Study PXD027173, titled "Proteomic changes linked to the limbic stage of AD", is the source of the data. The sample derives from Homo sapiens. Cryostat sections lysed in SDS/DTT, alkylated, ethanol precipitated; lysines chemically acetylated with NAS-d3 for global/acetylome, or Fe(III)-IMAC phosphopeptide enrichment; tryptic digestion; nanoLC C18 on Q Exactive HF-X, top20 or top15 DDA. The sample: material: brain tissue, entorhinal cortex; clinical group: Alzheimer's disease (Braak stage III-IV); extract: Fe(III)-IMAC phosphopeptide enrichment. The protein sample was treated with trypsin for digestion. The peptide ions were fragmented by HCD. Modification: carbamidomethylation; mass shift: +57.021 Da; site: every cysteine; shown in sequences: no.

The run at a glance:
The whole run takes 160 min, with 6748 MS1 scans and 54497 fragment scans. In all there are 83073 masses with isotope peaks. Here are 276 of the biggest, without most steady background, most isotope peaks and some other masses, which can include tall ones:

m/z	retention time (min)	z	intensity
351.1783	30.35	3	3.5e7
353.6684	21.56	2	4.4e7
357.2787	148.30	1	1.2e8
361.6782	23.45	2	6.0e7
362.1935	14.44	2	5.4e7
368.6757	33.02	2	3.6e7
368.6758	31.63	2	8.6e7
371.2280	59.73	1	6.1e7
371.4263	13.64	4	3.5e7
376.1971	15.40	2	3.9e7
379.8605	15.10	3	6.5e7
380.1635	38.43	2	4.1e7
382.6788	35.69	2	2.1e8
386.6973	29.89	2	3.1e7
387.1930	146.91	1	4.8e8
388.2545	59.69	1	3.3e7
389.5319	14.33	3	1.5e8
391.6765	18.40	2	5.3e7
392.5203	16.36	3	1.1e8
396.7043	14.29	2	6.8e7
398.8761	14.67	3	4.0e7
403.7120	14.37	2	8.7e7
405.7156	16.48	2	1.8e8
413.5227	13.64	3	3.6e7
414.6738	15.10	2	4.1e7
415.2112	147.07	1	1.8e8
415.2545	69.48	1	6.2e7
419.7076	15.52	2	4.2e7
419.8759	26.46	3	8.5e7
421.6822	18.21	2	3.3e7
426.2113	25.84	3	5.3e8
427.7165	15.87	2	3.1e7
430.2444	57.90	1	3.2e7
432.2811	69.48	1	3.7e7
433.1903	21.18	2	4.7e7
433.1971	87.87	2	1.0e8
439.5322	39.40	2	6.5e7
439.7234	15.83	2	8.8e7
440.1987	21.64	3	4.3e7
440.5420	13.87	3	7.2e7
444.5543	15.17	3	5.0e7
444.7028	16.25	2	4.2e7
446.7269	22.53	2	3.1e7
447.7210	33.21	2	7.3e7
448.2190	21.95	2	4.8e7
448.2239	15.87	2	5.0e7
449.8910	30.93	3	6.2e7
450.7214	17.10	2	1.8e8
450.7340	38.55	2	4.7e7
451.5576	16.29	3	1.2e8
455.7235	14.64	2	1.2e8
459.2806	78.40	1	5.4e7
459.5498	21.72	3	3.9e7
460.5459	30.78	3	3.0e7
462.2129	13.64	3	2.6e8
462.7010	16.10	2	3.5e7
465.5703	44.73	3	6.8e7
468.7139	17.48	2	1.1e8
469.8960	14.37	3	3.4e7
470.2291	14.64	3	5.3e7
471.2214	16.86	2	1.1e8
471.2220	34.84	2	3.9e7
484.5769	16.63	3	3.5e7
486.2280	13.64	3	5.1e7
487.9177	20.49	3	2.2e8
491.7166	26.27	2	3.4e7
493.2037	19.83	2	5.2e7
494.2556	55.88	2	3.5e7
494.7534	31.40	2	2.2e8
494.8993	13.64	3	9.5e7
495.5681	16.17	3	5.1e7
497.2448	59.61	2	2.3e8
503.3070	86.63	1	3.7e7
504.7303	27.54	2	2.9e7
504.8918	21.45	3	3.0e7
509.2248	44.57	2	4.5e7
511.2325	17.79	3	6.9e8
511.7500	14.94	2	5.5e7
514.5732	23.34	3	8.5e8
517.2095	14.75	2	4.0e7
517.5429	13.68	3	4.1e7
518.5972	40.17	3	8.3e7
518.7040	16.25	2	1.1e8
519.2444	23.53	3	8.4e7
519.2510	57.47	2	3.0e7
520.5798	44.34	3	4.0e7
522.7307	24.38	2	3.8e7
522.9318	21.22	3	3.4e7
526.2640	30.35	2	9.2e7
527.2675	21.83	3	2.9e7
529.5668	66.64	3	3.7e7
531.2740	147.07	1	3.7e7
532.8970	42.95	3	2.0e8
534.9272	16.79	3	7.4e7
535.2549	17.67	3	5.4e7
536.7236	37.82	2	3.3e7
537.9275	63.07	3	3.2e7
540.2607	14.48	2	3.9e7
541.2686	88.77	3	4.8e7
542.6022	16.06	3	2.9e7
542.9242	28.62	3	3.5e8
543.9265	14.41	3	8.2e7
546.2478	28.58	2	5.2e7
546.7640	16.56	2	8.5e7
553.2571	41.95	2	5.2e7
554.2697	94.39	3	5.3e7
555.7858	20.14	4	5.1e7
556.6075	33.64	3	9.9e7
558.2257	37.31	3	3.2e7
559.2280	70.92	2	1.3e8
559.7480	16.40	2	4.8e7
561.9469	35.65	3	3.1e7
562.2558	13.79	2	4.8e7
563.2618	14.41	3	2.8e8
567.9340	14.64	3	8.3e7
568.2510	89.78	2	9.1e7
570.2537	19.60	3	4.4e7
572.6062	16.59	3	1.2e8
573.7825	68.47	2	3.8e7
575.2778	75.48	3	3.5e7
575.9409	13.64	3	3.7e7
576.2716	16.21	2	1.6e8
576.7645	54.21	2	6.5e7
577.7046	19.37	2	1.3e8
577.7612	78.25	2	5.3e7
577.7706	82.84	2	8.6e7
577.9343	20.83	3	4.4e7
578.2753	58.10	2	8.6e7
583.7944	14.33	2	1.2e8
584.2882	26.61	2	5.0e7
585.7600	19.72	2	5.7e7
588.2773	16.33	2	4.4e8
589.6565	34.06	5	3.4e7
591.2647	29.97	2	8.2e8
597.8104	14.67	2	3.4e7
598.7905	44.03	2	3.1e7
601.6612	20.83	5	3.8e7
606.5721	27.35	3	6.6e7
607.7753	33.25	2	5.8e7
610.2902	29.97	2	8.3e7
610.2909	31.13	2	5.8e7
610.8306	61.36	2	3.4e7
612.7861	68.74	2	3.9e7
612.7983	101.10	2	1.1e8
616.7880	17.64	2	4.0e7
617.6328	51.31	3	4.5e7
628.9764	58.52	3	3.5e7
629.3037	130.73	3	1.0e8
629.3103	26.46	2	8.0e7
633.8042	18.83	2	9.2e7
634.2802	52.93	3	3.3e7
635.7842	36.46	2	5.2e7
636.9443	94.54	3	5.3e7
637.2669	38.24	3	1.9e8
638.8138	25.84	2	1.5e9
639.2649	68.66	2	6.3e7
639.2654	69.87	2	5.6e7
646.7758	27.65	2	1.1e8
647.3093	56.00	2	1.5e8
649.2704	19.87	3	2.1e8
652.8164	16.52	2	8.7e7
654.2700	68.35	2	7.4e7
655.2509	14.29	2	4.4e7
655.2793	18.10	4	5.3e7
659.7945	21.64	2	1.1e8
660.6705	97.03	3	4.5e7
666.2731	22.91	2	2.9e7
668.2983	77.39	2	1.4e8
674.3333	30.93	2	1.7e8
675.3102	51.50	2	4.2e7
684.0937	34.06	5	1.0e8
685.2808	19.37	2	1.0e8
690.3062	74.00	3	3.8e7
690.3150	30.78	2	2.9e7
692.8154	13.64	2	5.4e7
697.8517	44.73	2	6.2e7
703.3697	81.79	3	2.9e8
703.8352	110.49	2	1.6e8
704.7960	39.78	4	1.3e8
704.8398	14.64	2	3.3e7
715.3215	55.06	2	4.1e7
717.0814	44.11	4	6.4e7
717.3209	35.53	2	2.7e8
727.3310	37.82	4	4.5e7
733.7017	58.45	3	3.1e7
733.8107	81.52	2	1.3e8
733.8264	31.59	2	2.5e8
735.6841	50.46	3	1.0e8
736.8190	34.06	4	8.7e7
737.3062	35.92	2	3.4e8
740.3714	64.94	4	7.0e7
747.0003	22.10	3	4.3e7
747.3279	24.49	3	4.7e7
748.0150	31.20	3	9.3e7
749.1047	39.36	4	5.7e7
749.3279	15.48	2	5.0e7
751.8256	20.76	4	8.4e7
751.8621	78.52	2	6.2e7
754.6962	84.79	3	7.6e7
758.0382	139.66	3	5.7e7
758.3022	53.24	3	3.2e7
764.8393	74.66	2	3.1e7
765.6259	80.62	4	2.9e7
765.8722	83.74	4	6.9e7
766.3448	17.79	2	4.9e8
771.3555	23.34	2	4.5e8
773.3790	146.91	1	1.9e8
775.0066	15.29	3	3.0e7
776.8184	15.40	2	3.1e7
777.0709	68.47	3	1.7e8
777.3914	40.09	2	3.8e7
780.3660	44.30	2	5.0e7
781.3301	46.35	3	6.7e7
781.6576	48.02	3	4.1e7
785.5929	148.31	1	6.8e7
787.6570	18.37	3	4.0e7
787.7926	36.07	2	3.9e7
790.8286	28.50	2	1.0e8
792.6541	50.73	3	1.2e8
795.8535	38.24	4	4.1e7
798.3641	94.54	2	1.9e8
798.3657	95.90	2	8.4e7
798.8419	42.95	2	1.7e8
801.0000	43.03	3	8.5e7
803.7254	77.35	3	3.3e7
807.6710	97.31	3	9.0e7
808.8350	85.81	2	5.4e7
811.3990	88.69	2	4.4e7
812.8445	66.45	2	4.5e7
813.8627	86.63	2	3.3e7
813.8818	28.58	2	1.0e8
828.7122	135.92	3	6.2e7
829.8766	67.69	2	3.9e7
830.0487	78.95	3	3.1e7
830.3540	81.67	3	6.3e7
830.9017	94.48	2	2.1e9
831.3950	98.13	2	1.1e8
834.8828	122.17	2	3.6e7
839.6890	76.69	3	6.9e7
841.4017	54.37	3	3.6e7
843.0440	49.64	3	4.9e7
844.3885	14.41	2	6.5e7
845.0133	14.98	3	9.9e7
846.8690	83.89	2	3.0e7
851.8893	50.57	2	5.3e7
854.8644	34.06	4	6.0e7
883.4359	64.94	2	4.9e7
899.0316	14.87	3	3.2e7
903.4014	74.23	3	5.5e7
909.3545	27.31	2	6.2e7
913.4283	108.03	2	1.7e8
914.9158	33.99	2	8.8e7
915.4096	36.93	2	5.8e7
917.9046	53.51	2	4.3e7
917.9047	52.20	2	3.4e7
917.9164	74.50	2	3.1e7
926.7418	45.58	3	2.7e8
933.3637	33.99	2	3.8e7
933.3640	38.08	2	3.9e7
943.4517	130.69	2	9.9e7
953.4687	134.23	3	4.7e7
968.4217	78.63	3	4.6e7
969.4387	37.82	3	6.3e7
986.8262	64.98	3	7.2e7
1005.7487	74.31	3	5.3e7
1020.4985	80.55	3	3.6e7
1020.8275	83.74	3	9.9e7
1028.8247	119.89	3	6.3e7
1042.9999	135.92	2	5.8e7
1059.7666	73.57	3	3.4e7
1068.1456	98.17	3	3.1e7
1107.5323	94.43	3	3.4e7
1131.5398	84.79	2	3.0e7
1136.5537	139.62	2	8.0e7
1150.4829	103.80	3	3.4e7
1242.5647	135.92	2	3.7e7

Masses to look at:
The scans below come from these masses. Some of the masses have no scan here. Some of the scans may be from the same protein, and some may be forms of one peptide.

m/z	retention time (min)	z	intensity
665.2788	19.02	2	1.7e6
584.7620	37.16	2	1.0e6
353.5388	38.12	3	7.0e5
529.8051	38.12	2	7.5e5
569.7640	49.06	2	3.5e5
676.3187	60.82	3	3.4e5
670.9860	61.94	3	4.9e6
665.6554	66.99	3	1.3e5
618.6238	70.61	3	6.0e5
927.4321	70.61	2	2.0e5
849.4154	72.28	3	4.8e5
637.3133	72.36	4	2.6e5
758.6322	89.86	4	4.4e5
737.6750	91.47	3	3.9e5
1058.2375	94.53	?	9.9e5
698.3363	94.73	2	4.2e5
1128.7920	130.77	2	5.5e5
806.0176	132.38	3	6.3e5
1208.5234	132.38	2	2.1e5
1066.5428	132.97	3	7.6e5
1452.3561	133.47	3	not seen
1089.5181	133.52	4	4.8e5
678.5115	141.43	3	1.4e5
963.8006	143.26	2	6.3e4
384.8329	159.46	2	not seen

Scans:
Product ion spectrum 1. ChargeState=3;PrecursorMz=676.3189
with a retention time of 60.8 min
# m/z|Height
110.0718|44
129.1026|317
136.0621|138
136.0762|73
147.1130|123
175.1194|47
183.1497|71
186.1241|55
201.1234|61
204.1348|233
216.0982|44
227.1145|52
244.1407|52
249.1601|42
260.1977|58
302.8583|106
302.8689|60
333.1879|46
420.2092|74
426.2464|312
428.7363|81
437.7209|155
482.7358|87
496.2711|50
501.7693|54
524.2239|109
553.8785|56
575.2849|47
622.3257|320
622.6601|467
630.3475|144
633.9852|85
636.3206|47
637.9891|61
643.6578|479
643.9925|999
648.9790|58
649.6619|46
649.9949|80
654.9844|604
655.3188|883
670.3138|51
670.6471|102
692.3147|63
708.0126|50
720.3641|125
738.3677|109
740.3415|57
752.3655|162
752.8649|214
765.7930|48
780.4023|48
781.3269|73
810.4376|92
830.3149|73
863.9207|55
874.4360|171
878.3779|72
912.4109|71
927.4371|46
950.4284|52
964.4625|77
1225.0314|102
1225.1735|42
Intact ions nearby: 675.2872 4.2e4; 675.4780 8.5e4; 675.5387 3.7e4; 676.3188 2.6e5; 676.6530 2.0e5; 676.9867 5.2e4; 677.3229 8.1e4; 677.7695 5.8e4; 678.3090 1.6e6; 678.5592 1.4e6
Marked peaks: 147.1130 y(1), 204.1348 y(2), 420.2092 y(4), 630.3475 y(6), 874.4360 y(8), 437.7209 y(8)^2, 501.7693 y(9)^2, 575.2849 y(10)^2, 752.3655 y(14)^2, 244.1407 b(2), 524.2239 b(4), 692.3147 b(6), 878.3779 b(8), 912.4109 b(16)^2, 129.1026 y(1)-18, 186.1241 y(2)-18, 810.4376 y(8)-64, 720.3641 y(14)-64^2, 227.1145 b(2)-17, 426.2464 b(4)-98, 780.4023 b(8)-98, 927.4371 b(9)-98, 643.6578 parent-98^3, 654.9844 parent-64^3, 670.3138 parent-18^3, 670.6471 parent-17^3, 643.9925 parent-98^3 M+1, 655.3188 parent-64^3 M+1, 752.8649 y(14)^2 M+1
Candidate sequences:
  SRLS(ph)PAGEM(ox)KPM(ox)PLSEGK [98%]

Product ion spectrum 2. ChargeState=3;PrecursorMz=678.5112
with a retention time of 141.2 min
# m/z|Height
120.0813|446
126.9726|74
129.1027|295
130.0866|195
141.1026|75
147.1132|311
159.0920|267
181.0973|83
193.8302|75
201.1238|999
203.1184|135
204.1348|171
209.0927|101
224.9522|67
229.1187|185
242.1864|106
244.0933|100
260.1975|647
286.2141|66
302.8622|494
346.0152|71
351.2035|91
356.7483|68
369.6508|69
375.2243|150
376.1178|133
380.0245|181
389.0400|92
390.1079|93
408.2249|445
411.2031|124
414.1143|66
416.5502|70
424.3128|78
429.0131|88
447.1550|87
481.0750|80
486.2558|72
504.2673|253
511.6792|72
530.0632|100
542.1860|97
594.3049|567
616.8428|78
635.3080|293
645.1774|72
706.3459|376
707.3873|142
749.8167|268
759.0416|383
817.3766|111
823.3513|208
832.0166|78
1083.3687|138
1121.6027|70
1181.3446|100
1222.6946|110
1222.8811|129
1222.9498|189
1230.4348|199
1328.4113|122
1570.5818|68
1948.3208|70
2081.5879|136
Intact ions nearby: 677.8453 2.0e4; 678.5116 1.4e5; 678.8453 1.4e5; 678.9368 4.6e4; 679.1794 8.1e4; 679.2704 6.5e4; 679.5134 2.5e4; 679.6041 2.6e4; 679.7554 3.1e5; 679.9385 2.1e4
Marked peaks: none
Candidate sequences: not identified

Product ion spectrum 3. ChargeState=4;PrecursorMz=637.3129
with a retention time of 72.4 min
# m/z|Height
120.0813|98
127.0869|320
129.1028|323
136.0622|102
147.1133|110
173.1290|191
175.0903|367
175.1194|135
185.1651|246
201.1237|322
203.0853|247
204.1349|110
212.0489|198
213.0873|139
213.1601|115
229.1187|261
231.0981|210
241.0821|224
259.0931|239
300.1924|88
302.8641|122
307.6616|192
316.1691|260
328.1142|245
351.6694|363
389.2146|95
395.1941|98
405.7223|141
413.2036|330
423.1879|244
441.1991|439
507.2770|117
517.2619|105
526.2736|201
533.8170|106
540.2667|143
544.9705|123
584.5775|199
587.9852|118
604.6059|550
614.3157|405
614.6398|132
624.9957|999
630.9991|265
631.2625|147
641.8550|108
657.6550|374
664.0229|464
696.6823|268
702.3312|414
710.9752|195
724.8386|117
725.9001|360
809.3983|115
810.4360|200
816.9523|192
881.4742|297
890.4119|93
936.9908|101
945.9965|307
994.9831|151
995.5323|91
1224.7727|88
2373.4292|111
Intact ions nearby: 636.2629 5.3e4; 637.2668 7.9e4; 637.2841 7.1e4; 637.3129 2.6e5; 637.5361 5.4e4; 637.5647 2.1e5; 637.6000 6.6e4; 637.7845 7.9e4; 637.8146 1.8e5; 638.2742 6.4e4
Marked peaks: 147.1133 y(1), 204.1349 y(2), 517.2619 y(5), 614.3157 y(6), 307.6616 y(6)^2, 810.4360 y(8), 405.7223 y(8)^2, 533.8170 y(10)^2, 641.8550 y(12)^2, 725.9001 y(14)^2, 809.3983 y(15)^2, 994.9831 y(18)^2, 696.6823 y(19)^3, 259.0931 b(2), 129.1028 y(1)-18, 816.9523 y(16)-98^2, 881.4742 y(17)-98^2, 945.9965 y(18)-98^2, 995.5323 y(19)-98^2, 241.0821 b(2)-18, 328.1142 b(3)-18, 441.1991 b(4)-18, 540.2667 b(5)-18, 231.0981 a(2), 300.1924 int. SLV
Candidate sequences:
  EESLVEELS(ph)PASEKKPVPPSEGK [99%]

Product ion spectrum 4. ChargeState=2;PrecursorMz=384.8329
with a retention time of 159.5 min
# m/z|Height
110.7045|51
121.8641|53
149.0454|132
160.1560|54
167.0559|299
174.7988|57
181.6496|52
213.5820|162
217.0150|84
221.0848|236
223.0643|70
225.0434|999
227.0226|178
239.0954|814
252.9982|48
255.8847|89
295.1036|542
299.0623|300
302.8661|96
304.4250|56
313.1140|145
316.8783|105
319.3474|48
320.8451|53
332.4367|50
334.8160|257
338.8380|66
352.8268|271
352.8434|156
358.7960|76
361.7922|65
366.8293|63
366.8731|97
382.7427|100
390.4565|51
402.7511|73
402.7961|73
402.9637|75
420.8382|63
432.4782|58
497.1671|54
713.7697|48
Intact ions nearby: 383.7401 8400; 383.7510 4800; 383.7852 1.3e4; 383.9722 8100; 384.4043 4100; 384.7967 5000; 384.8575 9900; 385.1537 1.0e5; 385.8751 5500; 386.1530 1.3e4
Marked peaks: none
Candidate sequences: no reliable match

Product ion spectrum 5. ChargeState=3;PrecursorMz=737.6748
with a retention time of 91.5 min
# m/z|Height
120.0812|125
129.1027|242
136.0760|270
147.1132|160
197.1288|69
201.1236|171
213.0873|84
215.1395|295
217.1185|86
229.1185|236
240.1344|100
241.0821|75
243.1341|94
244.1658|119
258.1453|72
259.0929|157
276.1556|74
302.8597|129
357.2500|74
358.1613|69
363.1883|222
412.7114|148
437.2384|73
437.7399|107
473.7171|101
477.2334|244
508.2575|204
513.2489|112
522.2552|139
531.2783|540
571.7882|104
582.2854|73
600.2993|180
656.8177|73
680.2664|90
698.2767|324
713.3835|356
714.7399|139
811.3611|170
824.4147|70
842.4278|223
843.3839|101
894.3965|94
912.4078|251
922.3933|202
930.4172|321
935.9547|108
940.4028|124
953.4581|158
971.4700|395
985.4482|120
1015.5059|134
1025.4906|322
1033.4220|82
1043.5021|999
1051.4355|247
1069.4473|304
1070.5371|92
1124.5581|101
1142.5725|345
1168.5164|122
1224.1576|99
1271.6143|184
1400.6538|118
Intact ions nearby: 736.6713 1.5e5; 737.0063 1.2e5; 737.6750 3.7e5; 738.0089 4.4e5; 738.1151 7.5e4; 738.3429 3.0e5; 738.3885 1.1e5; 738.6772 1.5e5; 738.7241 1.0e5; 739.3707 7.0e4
Marked peaks: 147.1132 y(1), 276.1556 y(2), 363.1883 y(3), 531.2783 y(5), 698.2767 y(6), 811.3611 y(7), 940.4028 y(8), 1069.4473 y(9), 1168.5164 y(10), 243.1341 b(2), 358.1613 b(3), 843.3839 b(7), 930.4172 b(8), 1043.5021 b(9), 522.2552 b(9)^2, 1142.5725 b(10), 571.7882 b(10)^2, 1271.6143 b(11), 1400.6538 b(12), 129.1027 y(1)-18, 258.1453 y(2)-18, 600.2993 y(6)-98, 680.2664 y(6)-18, 713.3835 y(7)-98, 842.4278 y(8)-98, 922.3933 y(8)-18, 971.4700 y(9)-98, 1051.4355 y(9)-18, 1070.5371 y(10)-98, 935.9547 y(17)-98^2, 912.4078 b(8)-18, 1025.4906 b(9)-18, 513.2489 b(9)-18^2, 1124.5581 b(10)-18, 215.1395 a(2), 1015.5059 a(9), 201.1236 int. SL, 229.1185 int. IN(deam), 241.0821 int. EE-18, 259.0929 int. EE
Candidate sequences:
  EIN(deam)AREESLVEELS(ph)PASEK [90%]

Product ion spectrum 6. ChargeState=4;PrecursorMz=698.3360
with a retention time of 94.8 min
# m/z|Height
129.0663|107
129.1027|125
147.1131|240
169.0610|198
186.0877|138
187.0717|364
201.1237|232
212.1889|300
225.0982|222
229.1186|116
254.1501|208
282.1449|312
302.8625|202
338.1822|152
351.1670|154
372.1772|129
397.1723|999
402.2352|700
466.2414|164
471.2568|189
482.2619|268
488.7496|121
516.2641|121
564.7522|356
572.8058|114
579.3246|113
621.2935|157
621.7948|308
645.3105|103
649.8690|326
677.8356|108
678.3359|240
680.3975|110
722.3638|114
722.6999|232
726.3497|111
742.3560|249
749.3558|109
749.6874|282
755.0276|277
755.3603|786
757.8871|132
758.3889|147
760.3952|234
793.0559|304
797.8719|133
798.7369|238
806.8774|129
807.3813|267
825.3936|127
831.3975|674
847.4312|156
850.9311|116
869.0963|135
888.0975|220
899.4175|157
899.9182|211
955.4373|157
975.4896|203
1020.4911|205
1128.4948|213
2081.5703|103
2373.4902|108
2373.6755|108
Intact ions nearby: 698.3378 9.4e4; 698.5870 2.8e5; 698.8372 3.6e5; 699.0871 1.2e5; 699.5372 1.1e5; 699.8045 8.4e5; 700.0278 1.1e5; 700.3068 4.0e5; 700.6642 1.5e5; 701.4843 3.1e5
Marked peaks: 147.1131 y(1), 402.2352 y(4), 1128.4948 y(10), 564.7522 y(10)^2, 621.2935 y(11)^2, 677.8356 y(12)^2, 742.3560 y(13)^2, 806.8774 y(14)^2, 899.4175 y(16)^2, 755.0276 y(20)^3, 187.0717 b(2), 129.1027 y(1)-18, 471.2568 y(5)-98, 757.8871 y(14)-98^2, 797.8719 y(14)-18^2, 169.0610 b(2)-18, 282.1449 b(3)-18, 397.1723 b(4)-18, 847.4312 b(8)-18, 975.4896 b(9)-18, 645.3105 b(12)-18^2, 338.1822 int. ISH, 372.1772 int. EEL, 466.2414 int. SHLQ, 758.3889 y(14)-98^2 M+1, 899.9182 y(16)^2 M+1
Candidate sequences:
  EGLDISHLQGQEELLSSQEKS(ph)PGTK [85%]

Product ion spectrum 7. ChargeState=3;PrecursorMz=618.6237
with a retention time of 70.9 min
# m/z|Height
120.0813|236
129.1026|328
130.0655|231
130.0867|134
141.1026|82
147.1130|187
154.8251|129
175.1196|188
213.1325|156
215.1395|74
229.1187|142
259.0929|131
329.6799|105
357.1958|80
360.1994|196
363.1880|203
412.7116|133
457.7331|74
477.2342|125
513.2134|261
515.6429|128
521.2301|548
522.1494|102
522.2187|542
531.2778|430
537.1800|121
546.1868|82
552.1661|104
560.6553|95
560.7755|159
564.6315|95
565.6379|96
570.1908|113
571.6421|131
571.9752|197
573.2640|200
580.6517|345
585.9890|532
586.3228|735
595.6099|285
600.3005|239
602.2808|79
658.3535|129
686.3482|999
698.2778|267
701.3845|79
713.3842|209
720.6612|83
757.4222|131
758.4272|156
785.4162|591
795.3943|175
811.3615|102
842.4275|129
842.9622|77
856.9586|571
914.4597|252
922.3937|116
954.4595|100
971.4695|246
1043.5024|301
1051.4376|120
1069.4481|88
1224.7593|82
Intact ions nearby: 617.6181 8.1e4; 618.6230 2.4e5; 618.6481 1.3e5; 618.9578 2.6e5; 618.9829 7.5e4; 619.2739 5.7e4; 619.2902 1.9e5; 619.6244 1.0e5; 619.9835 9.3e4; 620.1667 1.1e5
Relative to scan 5, this peptide measures about 357.15 Da lighter. Shared peaks include scan 5's y(1), y(3), y(5), y(6), y(7) and y(9). Moved by the same mass: scan 5's b(8) to 573.2640 (b(5) here), b(9) to 686.3482 (b(6) here), b(10) to 785.4162 (b(7) here), b(11) to 914.4597 (b(8) here), b(12) to 1043.5024 (b(9) here).
Marked peaks: 147.1130 y(1), 363.1880 y(3), 531.2778 y(5), 698.2778 y(6), 811.3615 y(7), 1069.4481 y(9), 573.2640 b(5), 686.3482 b(6), 785.4162 b(7), 914.4597 b(8), 457.7331 b(8)^2, 1043.5024 b(9), 129.1026 y(1)-18, 130.0867 y(1)-17, 600.3005 y(6)-98, 713.3842 y(7)-98, 357.1958 y(7)-98^2, 842.4275 y(8)-98, 922.3937 y(8)-18, 971.4695 y(9)-98, 1051.4376 y(9)-18, 658.3535 a(6), 757.4222 a(7)
Candidate sequences:
  AREESLVEELS(ph)PASEK [99%]

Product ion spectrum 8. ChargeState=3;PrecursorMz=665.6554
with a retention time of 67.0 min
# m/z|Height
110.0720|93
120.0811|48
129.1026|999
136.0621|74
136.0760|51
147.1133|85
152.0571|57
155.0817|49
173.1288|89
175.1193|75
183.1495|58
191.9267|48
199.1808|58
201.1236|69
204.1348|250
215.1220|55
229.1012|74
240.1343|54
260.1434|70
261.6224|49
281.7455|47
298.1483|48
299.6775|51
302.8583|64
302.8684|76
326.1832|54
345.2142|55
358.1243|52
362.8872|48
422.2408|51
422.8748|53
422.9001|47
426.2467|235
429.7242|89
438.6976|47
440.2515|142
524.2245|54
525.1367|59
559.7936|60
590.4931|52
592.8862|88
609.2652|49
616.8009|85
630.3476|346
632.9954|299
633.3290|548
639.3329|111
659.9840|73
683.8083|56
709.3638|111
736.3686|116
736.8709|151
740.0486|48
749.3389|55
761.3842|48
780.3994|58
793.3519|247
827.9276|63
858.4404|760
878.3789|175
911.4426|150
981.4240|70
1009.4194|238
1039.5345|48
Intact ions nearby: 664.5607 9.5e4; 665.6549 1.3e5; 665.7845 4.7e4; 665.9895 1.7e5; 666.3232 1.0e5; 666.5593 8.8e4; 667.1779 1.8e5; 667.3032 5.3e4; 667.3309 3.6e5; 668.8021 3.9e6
Compared with scan 1, this peptide measures about 31.99 Da lighter. Shared peaks include that scan's b(4), b(8), y(1), y(2) and y(6). Moved by the same mass, divided by the ion's charge: that scan's y(14)^2 to 736.3686.
Marked peaks: 147.1133 y(1), 204.1348 y(2), 630.3476 y(6), 761.3842 y(7), 858.4404 y(8), 429.7242 y(8)^2, 736.3686 y(14)^2, 524.2245 b(4), 749.3389 b(7), 878.3789 b(8), 1009.4194 b(9), 129.1026 y(1)-18, 426.2467 b(4)-98, 326.1832 b(7)-98^2, 780.3994 b(8)-98, 911.4426 b(9)-98, 1039.5345 b(10)-98, 981.4240 a(9), 632.9954 parent-98^3, 659.9840 parent-17^3, 173.1288 int. LS-28, 201.1236 int. LS, 229.1012 int. PM, 260.1434 int. MK, 633.3290 parent-98^3 M+1, 736.8709 y(14)^2 M+1
Candidate sequences:
  SRLS(ph)PAGEMKPMPLSEGK [60%]
  S(ph)RLSPAGEMKPMPLSEGK [40%]
The peaks do not settle the modification site.

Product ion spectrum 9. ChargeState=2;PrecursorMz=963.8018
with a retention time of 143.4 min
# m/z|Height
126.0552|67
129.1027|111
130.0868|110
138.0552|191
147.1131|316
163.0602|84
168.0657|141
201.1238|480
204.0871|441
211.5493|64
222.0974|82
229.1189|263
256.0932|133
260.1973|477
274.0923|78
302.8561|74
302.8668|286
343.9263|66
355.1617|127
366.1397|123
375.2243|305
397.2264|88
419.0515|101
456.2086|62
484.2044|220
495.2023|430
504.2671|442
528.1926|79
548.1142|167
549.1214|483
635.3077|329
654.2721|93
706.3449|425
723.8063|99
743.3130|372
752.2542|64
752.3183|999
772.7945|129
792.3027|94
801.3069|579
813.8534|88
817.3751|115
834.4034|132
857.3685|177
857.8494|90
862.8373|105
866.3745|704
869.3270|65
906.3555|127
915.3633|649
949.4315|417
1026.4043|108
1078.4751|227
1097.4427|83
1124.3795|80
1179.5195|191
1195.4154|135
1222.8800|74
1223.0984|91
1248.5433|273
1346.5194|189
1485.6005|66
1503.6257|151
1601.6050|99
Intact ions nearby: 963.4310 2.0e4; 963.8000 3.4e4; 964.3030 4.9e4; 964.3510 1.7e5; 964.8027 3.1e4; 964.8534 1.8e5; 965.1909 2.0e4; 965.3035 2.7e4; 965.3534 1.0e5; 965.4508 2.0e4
Marked peaks: none
Candidate sequences: none found

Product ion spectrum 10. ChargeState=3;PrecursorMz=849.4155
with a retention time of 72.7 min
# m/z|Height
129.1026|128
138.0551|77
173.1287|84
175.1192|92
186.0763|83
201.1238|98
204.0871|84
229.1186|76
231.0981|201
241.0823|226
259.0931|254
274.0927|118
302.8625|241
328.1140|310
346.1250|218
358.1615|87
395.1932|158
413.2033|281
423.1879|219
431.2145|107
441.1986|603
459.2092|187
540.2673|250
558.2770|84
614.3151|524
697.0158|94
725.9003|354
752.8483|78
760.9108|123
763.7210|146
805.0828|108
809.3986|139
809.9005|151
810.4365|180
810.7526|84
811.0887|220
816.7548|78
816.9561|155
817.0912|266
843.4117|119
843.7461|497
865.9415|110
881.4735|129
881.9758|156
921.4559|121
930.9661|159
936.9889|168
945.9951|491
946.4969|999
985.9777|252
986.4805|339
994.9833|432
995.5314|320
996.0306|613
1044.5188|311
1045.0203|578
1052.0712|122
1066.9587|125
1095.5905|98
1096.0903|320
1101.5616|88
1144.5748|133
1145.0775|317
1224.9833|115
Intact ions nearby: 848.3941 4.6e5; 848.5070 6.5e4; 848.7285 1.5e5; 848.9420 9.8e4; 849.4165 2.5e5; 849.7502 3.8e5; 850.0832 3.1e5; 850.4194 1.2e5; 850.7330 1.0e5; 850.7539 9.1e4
The same neutral mass as scan 3, in a different charge state and at about the same time. The peaks in common include that scan's b(2), y(6), y(8), y(14)^2, y(15)^2 and y(18)^2.
Marked peaks: 614.3151 y(6), 810.4365 y(8), 725.9003 y(14)^2, 809.3986 y(15)^2, 865.9415 y(16)^2, 994.9833 y(18)^2, 1044.5188 y(19)^2, 1144.5748 y(21)^2, 259.0931 b(2), 346.1250 b(3), 459.2092 b(4), 558.2770 b(5), 129.1026 y(1)-18, 816.9561 y(16)-98^2, 881.4735 y(17)-98^2, 921.4559 y(17)-18^2, 945.9951 y(18)-98^2, 985.9777 y(18)-18^2, 995.5314 y(19)-98^2, 1052.0712 y(20)-98^2, 1095.5905 y(21)-98^2, 241.0823 b(2)-18, 328.1140 b(3)-18, 441.1986 b(4)-18, 540.2673 b(5)-18, 231.0981 a(2), 431.2145 a(4), 816.7548 parent-98^3, 843.4117 parent-18^3, 843.7461 parent-17^3, 173.1287 int. SL-28, 201.1238 int. SL, 229.1186 int. VE, 358.1615 int. VEE, 809.9005 y(15)^2 M+1, 881.9758 y(17)-98^2 M+1, 946.4969 y(18)-98^2 M+1, 986.4805 y(18)-18^2 M+1, 996.0306 y(19)-98^2 M+1, 1045.0203 y(19)^2 M+1, 1145.0775 y(21)^2 M+1
Candidate sequences:
  EESLVEELS(ph)PASEKKPVPPSEGK [90%]

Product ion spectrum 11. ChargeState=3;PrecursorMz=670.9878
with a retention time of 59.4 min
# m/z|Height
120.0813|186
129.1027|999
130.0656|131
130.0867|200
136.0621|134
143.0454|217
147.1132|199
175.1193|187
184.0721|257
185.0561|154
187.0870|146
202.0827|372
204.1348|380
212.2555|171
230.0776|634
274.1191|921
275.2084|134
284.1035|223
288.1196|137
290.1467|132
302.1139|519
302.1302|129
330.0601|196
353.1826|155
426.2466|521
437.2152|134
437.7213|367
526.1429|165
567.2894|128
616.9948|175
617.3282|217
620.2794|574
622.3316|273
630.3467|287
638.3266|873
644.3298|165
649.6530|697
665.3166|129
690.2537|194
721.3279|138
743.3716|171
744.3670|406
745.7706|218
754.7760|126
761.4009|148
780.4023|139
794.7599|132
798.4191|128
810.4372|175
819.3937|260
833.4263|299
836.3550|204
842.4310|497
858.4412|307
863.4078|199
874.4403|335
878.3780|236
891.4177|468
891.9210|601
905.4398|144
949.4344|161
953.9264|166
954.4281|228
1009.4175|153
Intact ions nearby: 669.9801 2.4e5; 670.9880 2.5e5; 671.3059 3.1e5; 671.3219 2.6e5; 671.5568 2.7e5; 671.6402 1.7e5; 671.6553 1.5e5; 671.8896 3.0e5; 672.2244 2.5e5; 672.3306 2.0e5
Relative to scan 1, the neutral mass is about 15.99 Da lighter. Recurring here: scan 1's b(8), y(1), y(2), y(6), y(8) and y(8)^2. Moved by the same mass, divided by the ion's charge: scan 1's y(10)^2 to 567.2894, y(14)^2 to 744.3670.
Marked peaks: 147.1132 y(1), 204.1348 y(2), 630.3467 y(6), 874.4403 y(8), 437.7213 y(8)^2, 567.2894 y(10)^2, 744.3670 y(14)^2, 878.3780 b(8), 1009.4175 b(9), 129.1027 y(1)-18, 130.0867 y(1)-17, 810.4372 y(8)-64, 426.2466 b(4)-98, 780.4023 b(8)-98, 638.3266 parent-98^3, 649.6530 parent-64^3, 665.3166 parent-17^3
Candidate sequences:
  SRLS(ph)PAGEMKPM(ox)PLSEGK [60%]
  S(ph)RLSPAGEMKPM(ox)PLSEGK [30%]
The peaks do not settle the modification site.

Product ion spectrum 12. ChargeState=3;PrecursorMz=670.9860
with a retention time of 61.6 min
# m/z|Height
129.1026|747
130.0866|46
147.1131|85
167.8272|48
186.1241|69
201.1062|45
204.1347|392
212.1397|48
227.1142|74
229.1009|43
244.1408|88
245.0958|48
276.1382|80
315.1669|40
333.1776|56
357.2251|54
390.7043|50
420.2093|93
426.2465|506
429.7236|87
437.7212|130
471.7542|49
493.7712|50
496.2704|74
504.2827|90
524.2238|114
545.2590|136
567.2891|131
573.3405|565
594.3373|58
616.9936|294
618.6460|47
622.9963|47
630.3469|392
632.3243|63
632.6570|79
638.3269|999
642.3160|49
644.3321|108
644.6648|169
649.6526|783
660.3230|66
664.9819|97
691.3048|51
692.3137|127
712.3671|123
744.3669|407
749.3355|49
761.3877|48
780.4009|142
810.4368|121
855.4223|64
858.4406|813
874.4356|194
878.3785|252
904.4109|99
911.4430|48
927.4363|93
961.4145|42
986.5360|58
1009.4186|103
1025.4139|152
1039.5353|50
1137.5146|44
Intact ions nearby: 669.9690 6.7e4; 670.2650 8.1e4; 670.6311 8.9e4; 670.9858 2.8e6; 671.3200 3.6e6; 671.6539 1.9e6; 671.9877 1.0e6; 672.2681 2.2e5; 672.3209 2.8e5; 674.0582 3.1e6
Compared with scan 1, the neutral mass is about 16.00 Da lighter. Recurring here: scan 1's b(2), b(4), b(6), b(8), y(1), y(2), y(4) and y(6). Shifted by that mass, divided by the ion's charge: that scan's b(16)^2 to 904.4109, y(8) to 858.4406, y(8)^2 to 429.7236, y(9)^2 to 493.7712, y(10)^2 to 567.2891.
Marked peaks: 147.1131 y(1), 204.1347 y(2), 333.1776 y(3), 420.2093 y(4), 630.3469 y(6), 761.3877 y(7), 858.4406 y(8), 429.7236 y(8)^2, 986.5360 y(9), 493.7712 y(9)^2, 567.2891 y(10)^2, 660.3230 y(12)^2, 744.3669 y(14)^2, 244.1408 b(2), 357.2251 b(3), 524.2238 b(4), 692.3137 b(6), 749.3355 b(7), 878.3785 b(8), 1025.4139 b(9), 691.3048 b(12)^2, 904.4109 b(16)^2, 129.1026 y(1)-18, 130.0866 y(1)-17, 186.1241 y(2)-18, 315.1669 y(3)-18, 712.3671 y(14)-64^2, 227.1142 b(2)-17, 426.2465 b(4)-98, 594.3373 b(6)-98, 780.4009 b(8)-98, 390.7043 b(8)-98^2, 927.4363 b(9)-98, 961.4145 b(9)-64, 642.3160 b(12)-98^2, 855.4223 b(16)-98^2, 638.3269 parent-98^3, 649.6526 parent-64^3, 664.9819 parent-18^3, 201.1062 int. PM-28, 229.1009 int. PM, 276.1382 int. M(ox)K
Candidate sequences:
  SRLS(ph)PAGEM(ox)KPMPLSEGK [95%]

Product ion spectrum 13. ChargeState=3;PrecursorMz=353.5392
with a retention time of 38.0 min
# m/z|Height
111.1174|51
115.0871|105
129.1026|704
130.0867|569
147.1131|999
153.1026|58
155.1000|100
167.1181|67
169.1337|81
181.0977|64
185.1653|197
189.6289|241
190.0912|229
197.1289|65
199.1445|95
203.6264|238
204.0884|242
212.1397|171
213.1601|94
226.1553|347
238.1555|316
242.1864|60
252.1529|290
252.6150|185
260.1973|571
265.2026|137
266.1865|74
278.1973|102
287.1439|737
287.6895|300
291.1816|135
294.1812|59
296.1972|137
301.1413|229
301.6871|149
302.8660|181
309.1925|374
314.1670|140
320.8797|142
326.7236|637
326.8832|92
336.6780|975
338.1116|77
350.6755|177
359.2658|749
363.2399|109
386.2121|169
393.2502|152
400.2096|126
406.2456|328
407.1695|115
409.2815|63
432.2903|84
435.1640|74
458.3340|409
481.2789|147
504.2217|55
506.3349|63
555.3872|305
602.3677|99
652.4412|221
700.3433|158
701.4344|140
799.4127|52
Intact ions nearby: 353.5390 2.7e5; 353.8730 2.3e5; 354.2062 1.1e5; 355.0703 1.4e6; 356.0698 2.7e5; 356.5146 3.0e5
Marked peaks: 147.1131 y(1), 260.1973 y(2), 359.2658 y(3), 458.3340 y(4), 555.3872 y(5), 278.1973 y(5)^2, 652.4412 y(6), 326.7236 y(6)^2, 481.2789 y(8)^2, 226.1553 b(2), 407.1695 b(3), 204.0884 b(3)^2, 504.2217 b(4), 252.6150 b(4)^2, 301.1413 b(5)^2, 700.3433 b(6), 350.6755 b(6)^2, 799.4127 b(7), 400.2096 b(7)^2, 129.1026 y(1)-18, 130.0867 y(1)-17, 242.1864 y(2)-18, 432.2903 y(8)-98^2, 309.1925 b(3)-98, 155.1000 b(3)-98^2, 406.2456 b(4)-98, 203.6264 b(4)-98^2, 252.1529 b(5)-98^2, 602.3677 b(6)-98, 301.6871 b(6)-98^2, 701.4344 b(7)-98, 320.8797 parent-98^3, 169.1337 int. PV-28, 185.1653 int. VI-28, 197.1289 int. PV, 199.1445 int. VV, 213.1601 int. VI, 294.1812 int. PPV, 296.1972 int. PVV, 393.2502 int. PPVV, 409.2815 int. PVVI, 506.3349 int. PPVVI
Candidate sequences:
  PKT(ph)PPVVIK [99%]

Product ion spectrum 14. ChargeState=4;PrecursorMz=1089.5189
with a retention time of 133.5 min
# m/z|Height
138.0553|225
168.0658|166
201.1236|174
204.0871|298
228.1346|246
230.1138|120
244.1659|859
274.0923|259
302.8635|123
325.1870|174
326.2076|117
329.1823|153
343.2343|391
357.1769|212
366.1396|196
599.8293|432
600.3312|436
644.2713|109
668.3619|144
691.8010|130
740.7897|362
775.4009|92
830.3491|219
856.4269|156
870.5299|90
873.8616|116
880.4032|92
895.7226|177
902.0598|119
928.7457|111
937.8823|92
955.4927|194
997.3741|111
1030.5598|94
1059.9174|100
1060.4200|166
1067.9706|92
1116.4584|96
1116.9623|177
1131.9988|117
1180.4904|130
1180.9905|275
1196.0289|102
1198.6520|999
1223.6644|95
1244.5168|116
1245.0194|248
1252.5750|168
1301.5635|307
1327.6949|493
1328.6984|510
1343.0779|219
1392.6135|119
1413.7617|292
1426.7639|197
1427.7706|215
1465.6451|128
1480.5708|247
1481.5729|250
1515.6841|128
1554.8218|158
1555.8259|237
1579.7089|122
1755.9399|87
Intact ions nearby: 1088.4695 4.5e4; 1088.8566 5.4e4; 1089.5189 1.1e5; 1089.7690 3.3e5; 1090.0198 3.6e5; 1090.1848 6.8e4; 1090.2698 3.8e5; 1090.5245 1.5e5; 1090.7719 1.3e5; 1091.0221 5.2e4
Marked peaks: 244.1659 y(2), 343.2343 y(3), 870.5299 y(8), 1030.5598 y(9), 1198.6520 y(11), 599.8293 y(11)^2, 1327.6949 y(12), 1426.7639 y(13), 1554.8218 y(14), 230.1138 b(2), 997.3741 b(9), 1480.5708 b(13), 740.7897 b(13)^2, 937.8823 b(17)^2, 1059.9174 b(19)^2, 1116.4584 b(20)^2, 1180.4904 b(21)^2, 1244.5168 b(22)^2, 326.2076 y(3)-17, 691.8010 b(13)-98^2, 1343.0779 b(24)-17^2, 1392.6135 b(25)-17^2, 201.1236 int. TV, 228.1346 int. VQ, 329.1823 int. TVQ, 357.1769 int. DLQ, 644.2713 int. PACSVE, 600.3312 y(11)^2 M+1, 1060.4200 b(19)^2 M+1, 1116.9623 b(20)^2 M+1, 1180.9905 b(21)^2 M+1, 1245.0194 b(22)^2 M+1, 1328.6984 y(12) M+1, 1427.7706 y(13) M+1, 1481.5729 b(13) M+1, 1555.8259 y(14) M+1
Candidate sequences:
  TQS(ph)SGQDGRPQEEPPAEEDLQQITVQVEPACSVEIVVPK [45%]
  TQSS(ph)GQDGRPQEEPPAEEDLQQITVQVEPACSVEIVVPK [40%]
The peaks do not settle the modification site.

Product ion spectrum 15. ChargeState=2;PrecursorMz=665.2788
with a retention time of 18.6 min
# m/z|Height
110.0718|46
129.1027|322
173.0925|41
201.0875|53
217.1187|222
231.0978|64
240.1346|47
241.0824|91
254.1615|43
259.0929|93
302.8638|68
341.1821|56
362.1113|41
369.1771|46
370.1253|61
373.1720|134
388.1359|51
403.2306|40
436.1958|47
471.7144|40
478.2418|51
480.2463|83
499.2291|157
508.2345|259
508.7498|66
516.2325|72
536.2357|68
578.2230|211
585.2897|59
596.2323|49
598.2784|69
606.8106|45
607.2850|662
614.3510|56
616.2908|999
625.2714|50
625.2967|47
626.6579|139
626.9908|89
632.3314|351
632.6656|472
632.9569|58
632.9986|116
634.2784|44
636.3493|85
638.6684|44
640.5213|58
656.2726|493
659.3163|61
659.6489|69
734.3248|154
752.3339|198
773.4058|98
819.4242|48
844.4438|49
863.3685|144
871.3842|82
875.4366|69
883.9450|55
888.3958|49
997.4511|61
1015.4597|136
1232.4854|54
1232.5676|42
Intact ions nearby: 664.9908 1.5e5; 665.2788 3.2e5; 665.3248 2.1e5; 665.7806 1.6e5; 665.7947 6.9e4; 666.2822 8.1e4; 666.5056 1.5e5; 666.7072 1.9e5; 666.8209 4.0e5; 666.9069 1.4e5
Marked peaks: none
Candidate sequences: unidentified

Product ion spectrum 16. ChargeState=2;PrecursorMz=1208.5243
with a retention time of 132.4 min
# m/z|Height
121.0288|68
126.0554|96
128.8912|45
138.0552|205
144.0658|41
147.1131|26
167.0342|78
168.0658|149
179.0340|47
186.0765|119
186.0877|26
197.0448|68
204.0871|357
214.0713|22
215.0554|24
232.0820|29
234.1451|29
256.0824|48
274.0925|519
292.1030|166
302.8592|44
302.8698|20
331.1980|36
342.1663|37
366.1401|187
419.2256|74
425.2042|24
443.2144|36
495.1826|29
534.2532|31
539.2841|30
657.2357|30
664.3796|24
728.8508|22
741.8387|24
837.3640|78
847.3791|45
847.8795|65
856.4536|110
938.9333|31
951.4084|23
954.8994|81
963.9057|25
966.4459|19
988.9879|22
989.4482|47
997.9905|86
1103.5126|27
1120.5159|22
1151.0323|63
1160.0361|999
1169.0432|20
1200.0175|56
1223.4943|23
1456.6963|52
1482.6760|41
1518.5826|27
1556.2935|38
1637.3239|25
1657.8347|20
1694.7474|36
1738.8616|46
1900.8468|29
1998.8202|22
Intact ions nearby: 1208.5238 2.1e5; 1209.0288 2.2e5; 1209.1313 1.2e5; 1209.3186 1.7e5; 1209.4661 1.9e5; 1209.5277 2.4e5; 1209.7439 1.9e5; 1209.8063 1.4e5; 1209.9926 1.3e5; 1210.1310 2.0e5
Marked peaks: 147.1131 y(1), 419.2256 y(4), 534.2532 y(5), 847.3791 y(14)^2, 342.1663 b(3), 443.2144 b(4), 425.2042 b(4)-18, 1200.0175 parent-17^2, 847.8795 y(14)^2 M+1
Candidate sequences:
  (ac)-AVETLS(ph)PDWEFDRVDDGSQK [90%]

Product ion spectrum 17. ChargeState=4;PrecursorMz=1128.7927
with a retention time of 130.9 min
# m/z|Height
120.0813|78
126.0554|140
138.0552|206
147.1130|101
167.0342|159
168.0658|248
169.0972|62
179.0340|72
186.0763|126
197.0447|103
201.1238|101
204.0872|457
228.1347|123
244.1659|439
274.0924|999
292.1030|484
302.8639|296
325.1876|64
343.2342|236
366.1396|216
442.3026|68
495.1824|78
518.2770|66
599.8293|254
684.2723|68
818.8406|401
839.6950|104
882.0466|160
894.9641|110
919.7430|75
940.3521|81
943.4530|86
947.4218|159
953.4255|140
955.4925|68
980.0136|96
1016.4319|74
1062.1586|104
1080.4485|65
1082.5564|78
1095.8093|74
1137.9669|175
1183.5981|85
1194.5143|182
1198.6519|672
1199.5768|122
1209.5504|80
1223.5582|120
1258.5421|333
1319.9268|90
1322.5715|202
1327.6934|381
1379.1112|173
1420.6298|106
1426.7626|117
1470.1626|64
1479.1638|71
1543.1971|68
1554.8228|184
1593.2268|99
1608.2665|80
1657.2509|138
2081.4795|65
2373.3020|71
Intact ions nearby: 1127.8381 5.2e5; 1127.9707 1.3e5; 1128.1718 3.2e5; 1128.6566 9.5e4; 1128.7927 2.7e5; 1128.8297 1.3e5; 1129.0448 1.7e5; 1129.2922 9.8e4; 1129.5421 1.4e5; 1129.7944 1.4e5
Marked peaks: 147.1130 y(1), 244.1659 y(2), 343.2342 y(3), 442.3026 y(4), 1198.6519 y(11), 599.8293 y(11)^2, 1327.6934 y(12), 1426.7626 y(13), 1554.8228 y(14), 940.3521 b(8), 818.8406 b(14)^2, 1080.4485 b(19)^2, 1137.9669 b(20)^2, 1194.5143 b(21)^2, 1258.5421 b(22)^2, 1322.5715 b(23)^2, 882.0466 b(23)^3, 1379.1112 b(24)^2, 919.7430 b(24)^3, 953.4255 b(25)^3, 1479.1638 b(26)^2, 1543.1971 b(27)^2, 1062.1586 b(28)^3, 1657.2509 b(29)^2, 1209.5504 b(22)-98^2, 1420.6298 b(25)-18^2, 1470.1626 b(26)-18^2, 1608.2665 b(29)-98^2, 169.0972 int. PA, 201.1238 int. TV, 228.1347 int. VQ
Candidate sequences:
  RTQS(ph)SGQDGRPQEEPPAEEDLQQITVQVEPACSVEIVVPK with an M+1 precursor [35%]
  RTQSS(ph)GQDGRPQEEPPAEEDLQQITVQVEPACSVEIVVPK with an M+1 precursor [35%]
  RT(ph)QSSGQDGRPQEEPPAEEDLQQITVQVEPACSVEIVVPK with an M+1 precursor [20%]
The peaks do not settle the modification site.

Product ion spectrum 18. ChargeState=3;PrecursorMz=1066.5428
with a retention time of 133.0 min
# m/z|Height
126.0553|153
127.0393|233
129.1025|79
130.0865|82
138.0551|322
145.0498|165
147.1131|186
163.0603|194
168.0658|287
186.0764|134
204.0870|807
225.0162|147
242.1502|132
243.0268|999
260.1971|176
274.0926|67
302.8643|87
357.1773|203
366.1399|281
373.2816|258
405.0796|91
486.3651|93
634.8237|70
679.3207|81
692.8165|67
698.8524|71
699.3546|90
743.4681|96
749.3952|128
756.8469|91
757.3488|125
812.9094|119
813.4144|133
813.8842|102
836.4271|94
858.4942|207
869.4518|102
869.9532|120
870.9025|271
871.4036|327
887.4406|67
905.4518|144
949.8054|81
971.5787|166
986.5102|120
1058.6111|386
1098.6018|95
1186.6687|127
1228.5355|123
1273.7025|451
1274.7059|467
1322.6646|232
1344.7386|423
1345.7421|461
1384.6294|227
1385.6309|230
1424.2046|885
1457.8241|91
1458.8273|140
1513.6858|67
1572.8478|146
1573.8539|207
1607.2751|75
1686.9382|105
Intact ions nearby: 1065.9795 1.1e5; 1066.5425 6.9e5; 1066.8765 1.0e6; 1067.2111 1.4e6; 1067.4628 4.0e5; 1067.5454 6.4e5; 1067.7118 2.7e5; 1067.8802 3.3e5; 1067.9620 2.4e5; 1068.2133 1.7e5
Marked peaks: 147.1131 y(1), 260.1971 y(2), 373.2816 y(3), 486.3651 y(4), 743.4681 y(6), 858.4942 y(7), 971.5787 y(8), 1058.6111 y(9), 1186.6687 y(10), 1273.7025 y(11), 1344.7386 y(12), 1457.8241 y(13), 1572.8478 y(14), 242.1502 b(2), 749.3952 b(6), 836.4271 b(7), 1228.5355 b(10), 1384.6294 b(12), 692.8165 b(12)^2, 756.8469 b(13)^2, 870.9025 b(15)^2, 129.1025 y(1)-18, 130.0865 y(1)-17, 905.4518 b(8)-98, 357.1773 int. QLD, 757.3488 b(13)^2 M+1, 871.4036 b(15)^2 M+1, 1274.7059 y(11) M+1, 1345.7421 y(12) M+1, 1385.6309 b(12) M+1, 1458.8273 y(13) M+1, 1573.8539 y(14) M+1
Candidate sequences:
  LQEQHLSS(ph)PQGVQLDIASQSLDQEILLK [95%]

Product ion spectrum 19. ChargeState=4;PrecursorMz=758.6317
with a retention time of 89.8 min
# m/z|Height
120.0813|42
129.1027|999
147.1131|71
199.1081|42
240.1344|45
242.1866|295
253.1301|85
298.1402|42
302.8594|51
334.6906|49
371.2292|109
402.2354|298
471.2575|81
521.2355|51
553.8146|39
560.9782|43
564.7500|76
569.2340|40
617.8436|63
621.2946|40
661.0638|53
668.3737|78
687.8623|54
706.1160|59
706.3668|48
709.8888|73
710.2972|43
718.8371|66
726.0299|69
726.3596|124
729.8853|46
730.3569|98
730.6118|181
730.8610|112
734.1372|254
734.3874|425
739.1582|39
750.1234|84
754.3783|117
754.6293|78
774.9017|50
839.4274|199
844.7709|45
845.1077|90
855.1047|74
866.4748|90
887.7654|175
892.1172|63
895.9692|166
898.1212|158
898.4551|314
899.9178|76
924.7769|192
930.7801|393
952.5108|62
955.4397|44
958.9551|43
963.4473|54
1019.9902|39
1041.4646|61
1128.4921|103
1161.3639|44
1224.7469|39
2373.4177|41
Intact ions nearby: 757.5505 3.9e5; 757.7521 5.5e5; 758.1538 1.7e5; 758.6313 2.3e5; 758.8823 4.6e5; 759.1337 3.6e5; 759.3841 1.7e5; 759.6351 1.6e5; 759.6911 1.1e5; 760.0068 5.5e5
Against scan 6, this peptide measures about 241.18 Da heavier. The peaks in common include that scan's y(1), y(4), y(10), y(10)^2 and y(11)^2. Shifted by that mass, divided by the ion's charge: scan 6's y(16)^2 to 1019.9902 (y(18)^2 here).
Marked peaks: 147.1131 y(1), 402.2354 y(4), 569.2340 y(5), 1041.4646 y(9), 521.2355 y(9)^2, 1128.4921 y(10), 564.7500 y(10)^2, 621.2946 y(11)^2, 963.4473 y(17)^2, 1019.9902 y(18)^2, 887.7654 y(24)^3, 930.7801 y(25)^3, 730.3569 y(26)^4, 242.1866 b(2), 371.2292 b(3), 553.8146 b(10)^2, 617.8436 b(11)^2, 774.9017 b(14)^2, 839.4274 b(15)^2, 895.9692 b(16)^2, 952.5108 b(17)^2, 129.1027 y(1)-18, 471.2575 y(5)-98, 734.1372 parent-98^4, 754.3783 parent-17^4, 730.6118 y(26)^4 M+1, 730.8610 y(26)^4 M+2, 734.3874 parent-98^4 M+1, 754.6293 parent-17^4 M+1
Candidate sequences:
  LKEGLDISHLQGQEELLSSQEKS(ph)PGTK [99%]

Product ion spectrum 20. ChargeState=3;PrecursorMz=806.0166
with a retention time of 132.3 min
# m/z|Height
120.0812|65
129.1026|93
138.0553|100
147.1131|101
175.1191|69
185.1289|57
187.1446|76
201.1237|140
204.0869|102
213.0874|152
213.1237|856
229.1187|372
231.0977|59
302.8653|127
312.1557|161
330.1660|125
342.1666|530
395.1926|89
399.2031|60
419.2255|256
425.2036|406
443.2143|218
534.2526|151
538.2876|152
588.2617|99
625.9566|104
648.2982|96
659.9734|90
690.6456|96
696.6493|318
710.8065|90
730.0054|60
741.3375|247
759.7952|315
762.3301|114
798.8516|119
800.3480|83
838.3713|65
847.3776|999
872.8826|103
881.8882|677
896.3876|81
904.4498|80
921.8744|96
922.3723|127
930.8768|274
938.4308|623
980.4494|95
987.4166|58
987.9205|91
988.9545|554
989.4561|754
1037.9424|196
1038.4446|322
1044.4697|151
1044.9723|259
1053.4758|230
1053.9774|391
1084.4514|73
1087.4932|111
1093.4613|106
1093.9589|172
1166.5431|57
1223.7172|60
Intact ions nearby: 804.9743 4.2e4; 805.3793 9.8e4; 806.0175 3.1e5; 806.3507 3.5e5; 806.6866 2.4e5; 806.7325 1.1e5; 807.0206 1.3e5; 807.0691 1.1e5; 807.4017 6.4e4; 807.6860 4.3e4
Same neutral mass as scan 16, in a different charge state and at about the same time. Recurring here: scan 16's b(3), b(4), y(1), y(4), y(5) and y(14)^2.
Marked peaks: 147.1131 y(1), 419.2255 y(4), 534.2526 y(5), 904.4498 y(8), 1166.5431 y(10), 648.2982 y(11)^2, 741.3375 y(12)^2, 798.8516 y(13)^2, 847.3776 y(14)^2, 930.8768 y(15)^2, 987.4166 y(16)^2, 1037.9424 y(17)^2, 213.1237 b(2), 342.1666 b(3), 443.2143 b(4), 129.1026 y(1)-18, 838.3713 y(14)-18^2, 881.8882 y(15)-98^2, 921.8744 y(15)-18^2, 922.3723 y(15)-17^2, 938.4308 y(16)-98^2, 988.9545 y(17)-98^2, 1053.4758 y(18)-98^2, 1093.4613 y(18)-18^2, 1093.9589 y(18)-17^2, 425.2036 b(4)-18, 538.2876 b(5)-18, 185.1289 a(2), 800.3480 parent-17^3, 201.1237 int. VE-28, 213.0874 int. PD, 229.1187 int. VE, 231.0977 int. ET, 312.1557 int. VET-18, 330.1660 int. VET, 120.0812 F immonium, 987.9205 y(16)^2 M+1, 989.4561 y(17)-98^2 M+1, 1038.4446 y(17)^2 M+1, 1053.9774 y(18)-98^2 M+1
Candidate sequences:
  (ac)-AVETLS(ph)PDWEFDRVDDGSQK [99%]

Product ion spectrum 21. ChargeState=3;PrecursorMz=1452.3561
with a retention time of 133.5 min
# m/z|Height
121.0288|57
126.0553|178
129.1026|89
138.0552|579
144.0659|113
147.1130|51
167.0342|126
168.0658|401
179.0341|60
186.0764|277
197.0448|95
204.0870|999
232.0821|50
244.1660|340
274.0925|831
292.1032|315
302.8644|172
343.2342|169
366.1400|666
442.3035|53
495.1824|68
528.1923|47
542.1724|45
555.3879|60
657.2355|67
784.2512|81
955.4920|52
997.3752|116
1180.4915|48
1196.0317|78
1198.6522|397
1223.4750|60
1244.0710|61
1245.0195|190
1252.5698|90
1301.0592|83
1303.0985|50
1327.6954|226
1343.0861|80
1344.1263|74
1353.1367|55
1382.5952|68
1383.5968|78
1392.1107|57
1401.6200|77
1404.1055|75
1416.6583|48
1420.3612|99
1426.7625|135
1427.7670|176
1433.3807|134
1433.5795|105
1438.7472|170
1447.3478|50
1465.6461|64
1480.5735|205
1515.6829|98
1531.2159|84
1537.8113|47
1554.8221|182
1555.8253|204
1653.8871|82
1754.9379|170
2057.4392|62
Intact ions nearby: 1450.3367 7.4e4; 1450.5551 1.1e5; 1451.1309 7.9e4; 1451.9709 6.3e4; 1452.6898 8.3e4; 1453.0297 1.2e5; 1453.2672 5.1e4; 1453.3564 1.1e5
Marked peaks: 147.1130 y(1), 244.1660 y(2), 343.2342 y(3), 442.3035 y(4), 555.3879 y(5), 1198.6522 y(11), 1327.6954 y(12), 1426.7625 y(13), 1554.8221 y(14), 1653.8871 y(15), 1754.9379 y(16), 784.2512 b(7), 997.3752 b(9), 1480.5735 b(13), 1180.4915 b(21)^2, 1301.0592 b(23)^2, 129.1026 y(1)-18, 1382.5952 b(13)-98, 1392.1107 b(25)-18^2, 1383.5968 b(13)-98 M+1, 1427.7670 y(13) M+1, 1555.8253 y(14) M+1
Candidate sequences:
  T(ph)QSSGQDGRPQEEPPAEEDLQQITVQVEPACSVEIVVPK [45%]
  TQS(ph)SGQDGRPQEEPPAEEDLQQITVQVEPACSVEIVVPK [20%]
  TQSS(ph)GQDGRPQEEPPAEEDLQQITVQVEPACSVEIVVPK [20%]
The peaks do not settle the modification site.

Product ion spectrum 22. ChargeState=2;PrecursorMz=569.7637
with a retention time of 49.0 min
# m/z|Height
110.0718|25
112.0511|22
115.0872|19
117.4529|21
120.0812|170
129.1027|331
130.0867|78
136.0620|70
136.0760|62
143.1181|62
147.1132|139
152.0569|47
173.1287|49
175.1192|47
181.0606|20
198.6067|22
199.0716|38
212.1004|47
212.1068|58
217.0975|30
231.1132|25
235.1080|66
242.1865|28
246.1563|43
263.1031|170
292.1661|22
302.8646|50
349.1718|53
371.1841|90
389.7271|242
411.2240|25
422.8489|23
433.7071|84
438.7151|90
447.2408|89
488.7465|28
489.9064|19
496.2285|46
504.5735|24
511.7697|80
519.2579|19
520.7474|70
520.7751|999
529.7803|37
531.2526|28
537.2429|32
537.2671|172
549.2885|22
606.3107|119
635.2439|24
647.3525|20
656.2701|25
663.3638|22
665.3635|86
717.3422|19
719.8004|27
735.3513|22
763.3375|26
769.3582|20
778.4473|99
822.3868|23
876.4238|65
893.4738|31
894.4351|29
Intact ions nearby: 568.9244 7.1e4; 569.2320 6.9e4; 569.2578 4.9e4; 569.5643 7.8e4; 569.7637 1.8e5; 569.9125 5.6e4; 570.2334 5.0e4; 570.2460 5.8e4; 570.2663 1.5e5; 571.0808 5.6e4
Marked peaks: 147.1132 y(1), 411.2240 y(3), 635.2439 y(5), 763.3375 y(6), 876.4238 y(7), 438.7151 y(7)^2, 496.2285 y(8)^2, 263.1031 b(2), 129.1027 y(1)-18, 130.0867 y(1)-17, 292.1661 y(2)-18, 537.2671 y(5)-98, 665.3635 y(6)-98, 778.4473 y(7)-98, 389.7271 y(7)-98^2, 893.4738 y(8)-98, 447.2408 y(8)-98^2, 894.4351 b(8)-98, 235.1080 a(2), 520.7751 parent-98^2, 242.1865 int. LK, 120.0812 F immonium, 136.0760 Y immonium
Candidate sequences:
  FDLKGS(ph)TYK [95%]

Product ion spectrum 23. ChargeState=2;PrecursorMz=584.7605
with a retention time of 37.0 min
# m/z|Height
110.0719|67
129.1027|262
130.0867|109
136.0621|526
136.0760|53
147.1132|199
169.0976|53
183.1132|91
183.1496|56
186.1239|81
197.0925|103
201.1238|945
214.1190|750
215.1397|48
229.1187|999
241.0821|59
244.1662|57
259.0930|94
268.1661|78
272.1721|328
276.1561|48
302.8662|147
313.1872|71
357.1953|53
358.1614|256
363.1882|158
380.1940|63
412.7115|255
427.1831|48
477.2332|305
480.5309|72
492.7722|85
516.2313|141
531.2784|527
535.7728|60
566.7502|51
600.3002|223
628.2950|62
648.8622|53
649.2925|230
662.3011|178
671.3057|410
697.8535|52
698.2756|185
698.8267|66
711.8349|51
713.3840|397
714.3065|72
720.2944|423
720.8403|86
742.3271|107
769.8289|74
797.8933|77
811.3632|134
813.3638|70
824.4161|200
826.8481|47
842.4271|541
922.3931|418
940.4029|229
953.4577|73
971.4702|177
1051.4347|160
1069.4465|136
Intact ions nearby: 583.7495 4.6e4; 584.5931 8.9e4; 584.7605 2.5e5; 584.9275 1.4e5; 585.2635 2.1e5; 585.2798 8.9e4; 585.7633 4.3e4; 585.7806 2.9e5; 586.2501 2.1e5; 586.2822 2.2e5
Against scan 7, the neutral mass is about 685.34 Da lighter. Shared peaks include that scan's y(1), y(3), y(5), y(6), y(7) and y(9). Shifted by that mass: scan 7's b(8) to 229.1187 (b(2) here), b(9) to 358.1614 (b(3) here).
Marked peaks: 147.1132 y(1), 276.1561 y(2), 363.1882 y(3), 531.2784 y(5), 698.2756 y(6), 811.3632 y(7), 940.4029 y(8), 1069.4465 y(9), 229.1187 b(2), 358.1614 b(3), 129.1027 y(1)-18, 130.0867 y(1)-17, 600.3002 y(6)-98, 713.3840 y(7)-98, 357.1953 y(7)-98^2, 842.4271 y(8)-98, 922.3931 y(8)-18, 971.4702 y(9)-98, 1051.4347 y(9)-18, 201.1238 a(2), 535.7728 parent-98^2, 169.0976 int. PA, 241.0821 int. EE-18, 259.0930 int. EE
Candidate sequences:
  VEELS(ph)PASEK [99%]

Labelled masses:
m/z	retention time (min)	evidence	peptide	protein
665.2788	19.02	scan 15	unlabelled	-
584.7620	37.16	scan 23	VEELS(ph)PASEK	BCL2L13
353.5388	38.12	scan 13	PKT(ph)PPVVIK	SYAP1
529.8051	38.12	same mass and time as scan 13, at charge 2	PKT(ph)PPVVIK	SYAP1
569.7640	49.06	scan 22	FDLKGS(ph)TYK	PIP5K1C
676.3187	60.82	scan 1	SRLS(ph)PAGEM(ox)KPM(ox)PLSEGK	BCL2L13
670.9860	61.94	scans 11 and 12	SRLS(ph)PAGEM(ox)KPMPLSEGK	BCL2L13
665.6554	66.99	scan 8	SRLS(ph)PAGEMKPMPLSEGK (site uncertain)	BCL2L13
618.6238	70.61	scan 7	AREESLVEELS(ph)PASEK	BCL2L13
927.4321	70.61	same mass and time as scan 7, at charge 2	AREESLVEELS(ph)PASEK	BCL2L13
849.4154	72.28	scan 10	EESLVEELS(ph)PASEKKPVPPSEGK	BCL2L13
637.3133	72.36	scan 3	EESLVEELS(ph)PASEKKPVPPSEGK	BCL2L13
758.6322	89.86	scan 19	LKEGLDISHLQGQEELLSSQEKS(ph)PGTK	SLC12A2
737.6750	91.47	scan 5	EIN(deam)AREESLVEELS(ph)PASEK	BCL2L13
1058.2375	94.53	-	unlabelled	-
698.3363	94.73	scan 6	EGLDISHLQGQEELLSSQEKS(ph)PGTK	SLC12A2
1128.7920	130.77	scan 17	RTQS(ph)SGQDGRPQEEPPAEEDLQQITVQVEPACSVEIVVPK with an M+1 precursor (site uncertain)	PIP5K1C
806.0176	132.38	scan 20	(ac)-AVETLS(ph)PDWEFDRVDDGSQK	WASHC4
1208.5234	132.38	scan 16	(ac)-AVETLS(ph)PDWEFDRVDDGSQK	WASHC4
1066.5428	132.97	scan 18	LQEQHLSS(ph)PQGVQLDIASQSLDQEILLK	BCL2L13
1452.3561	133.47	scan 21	T(ph)QSSGQDGRPQEEPPAEEDLQQITVQVEPACSVEIVVPK (site uncertain)	PIP5K1C
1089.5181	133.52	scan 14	TQS(ph)SGQDGRPQEEPPAEEDLQQITVQVEPACSVEIVVPK (site uncertain)	PIP5K1C
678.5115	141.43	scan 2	unlabelled	-
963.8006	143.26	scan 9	unlabelled	-
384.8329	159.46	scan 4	unlabelled	-

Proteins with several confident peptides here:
- Scans 1, 3, 5, 7, 8, 10, 11, 12, 18 and 23: 6 peptides of Bcl-2-like protein 13 (BCL2L13, Q9BXK5). These scans cover residues 31-58 and 413-458 of its 485 residues.
- Scans 6 and 19: 2 peptides of Solute carrier family 12 member 2 (SLC12A2, P55011). These scans cover residues 922-948 of its 1212 residues.
- Scans 14, 17, 21 and 22: 3 peptides of Phosphatidylinositol 4-phosphate 5-kinase type-1 gamma (PIP5K1C, O60331). These scans cover residues 252-260 and 552-591 of its 668 residues.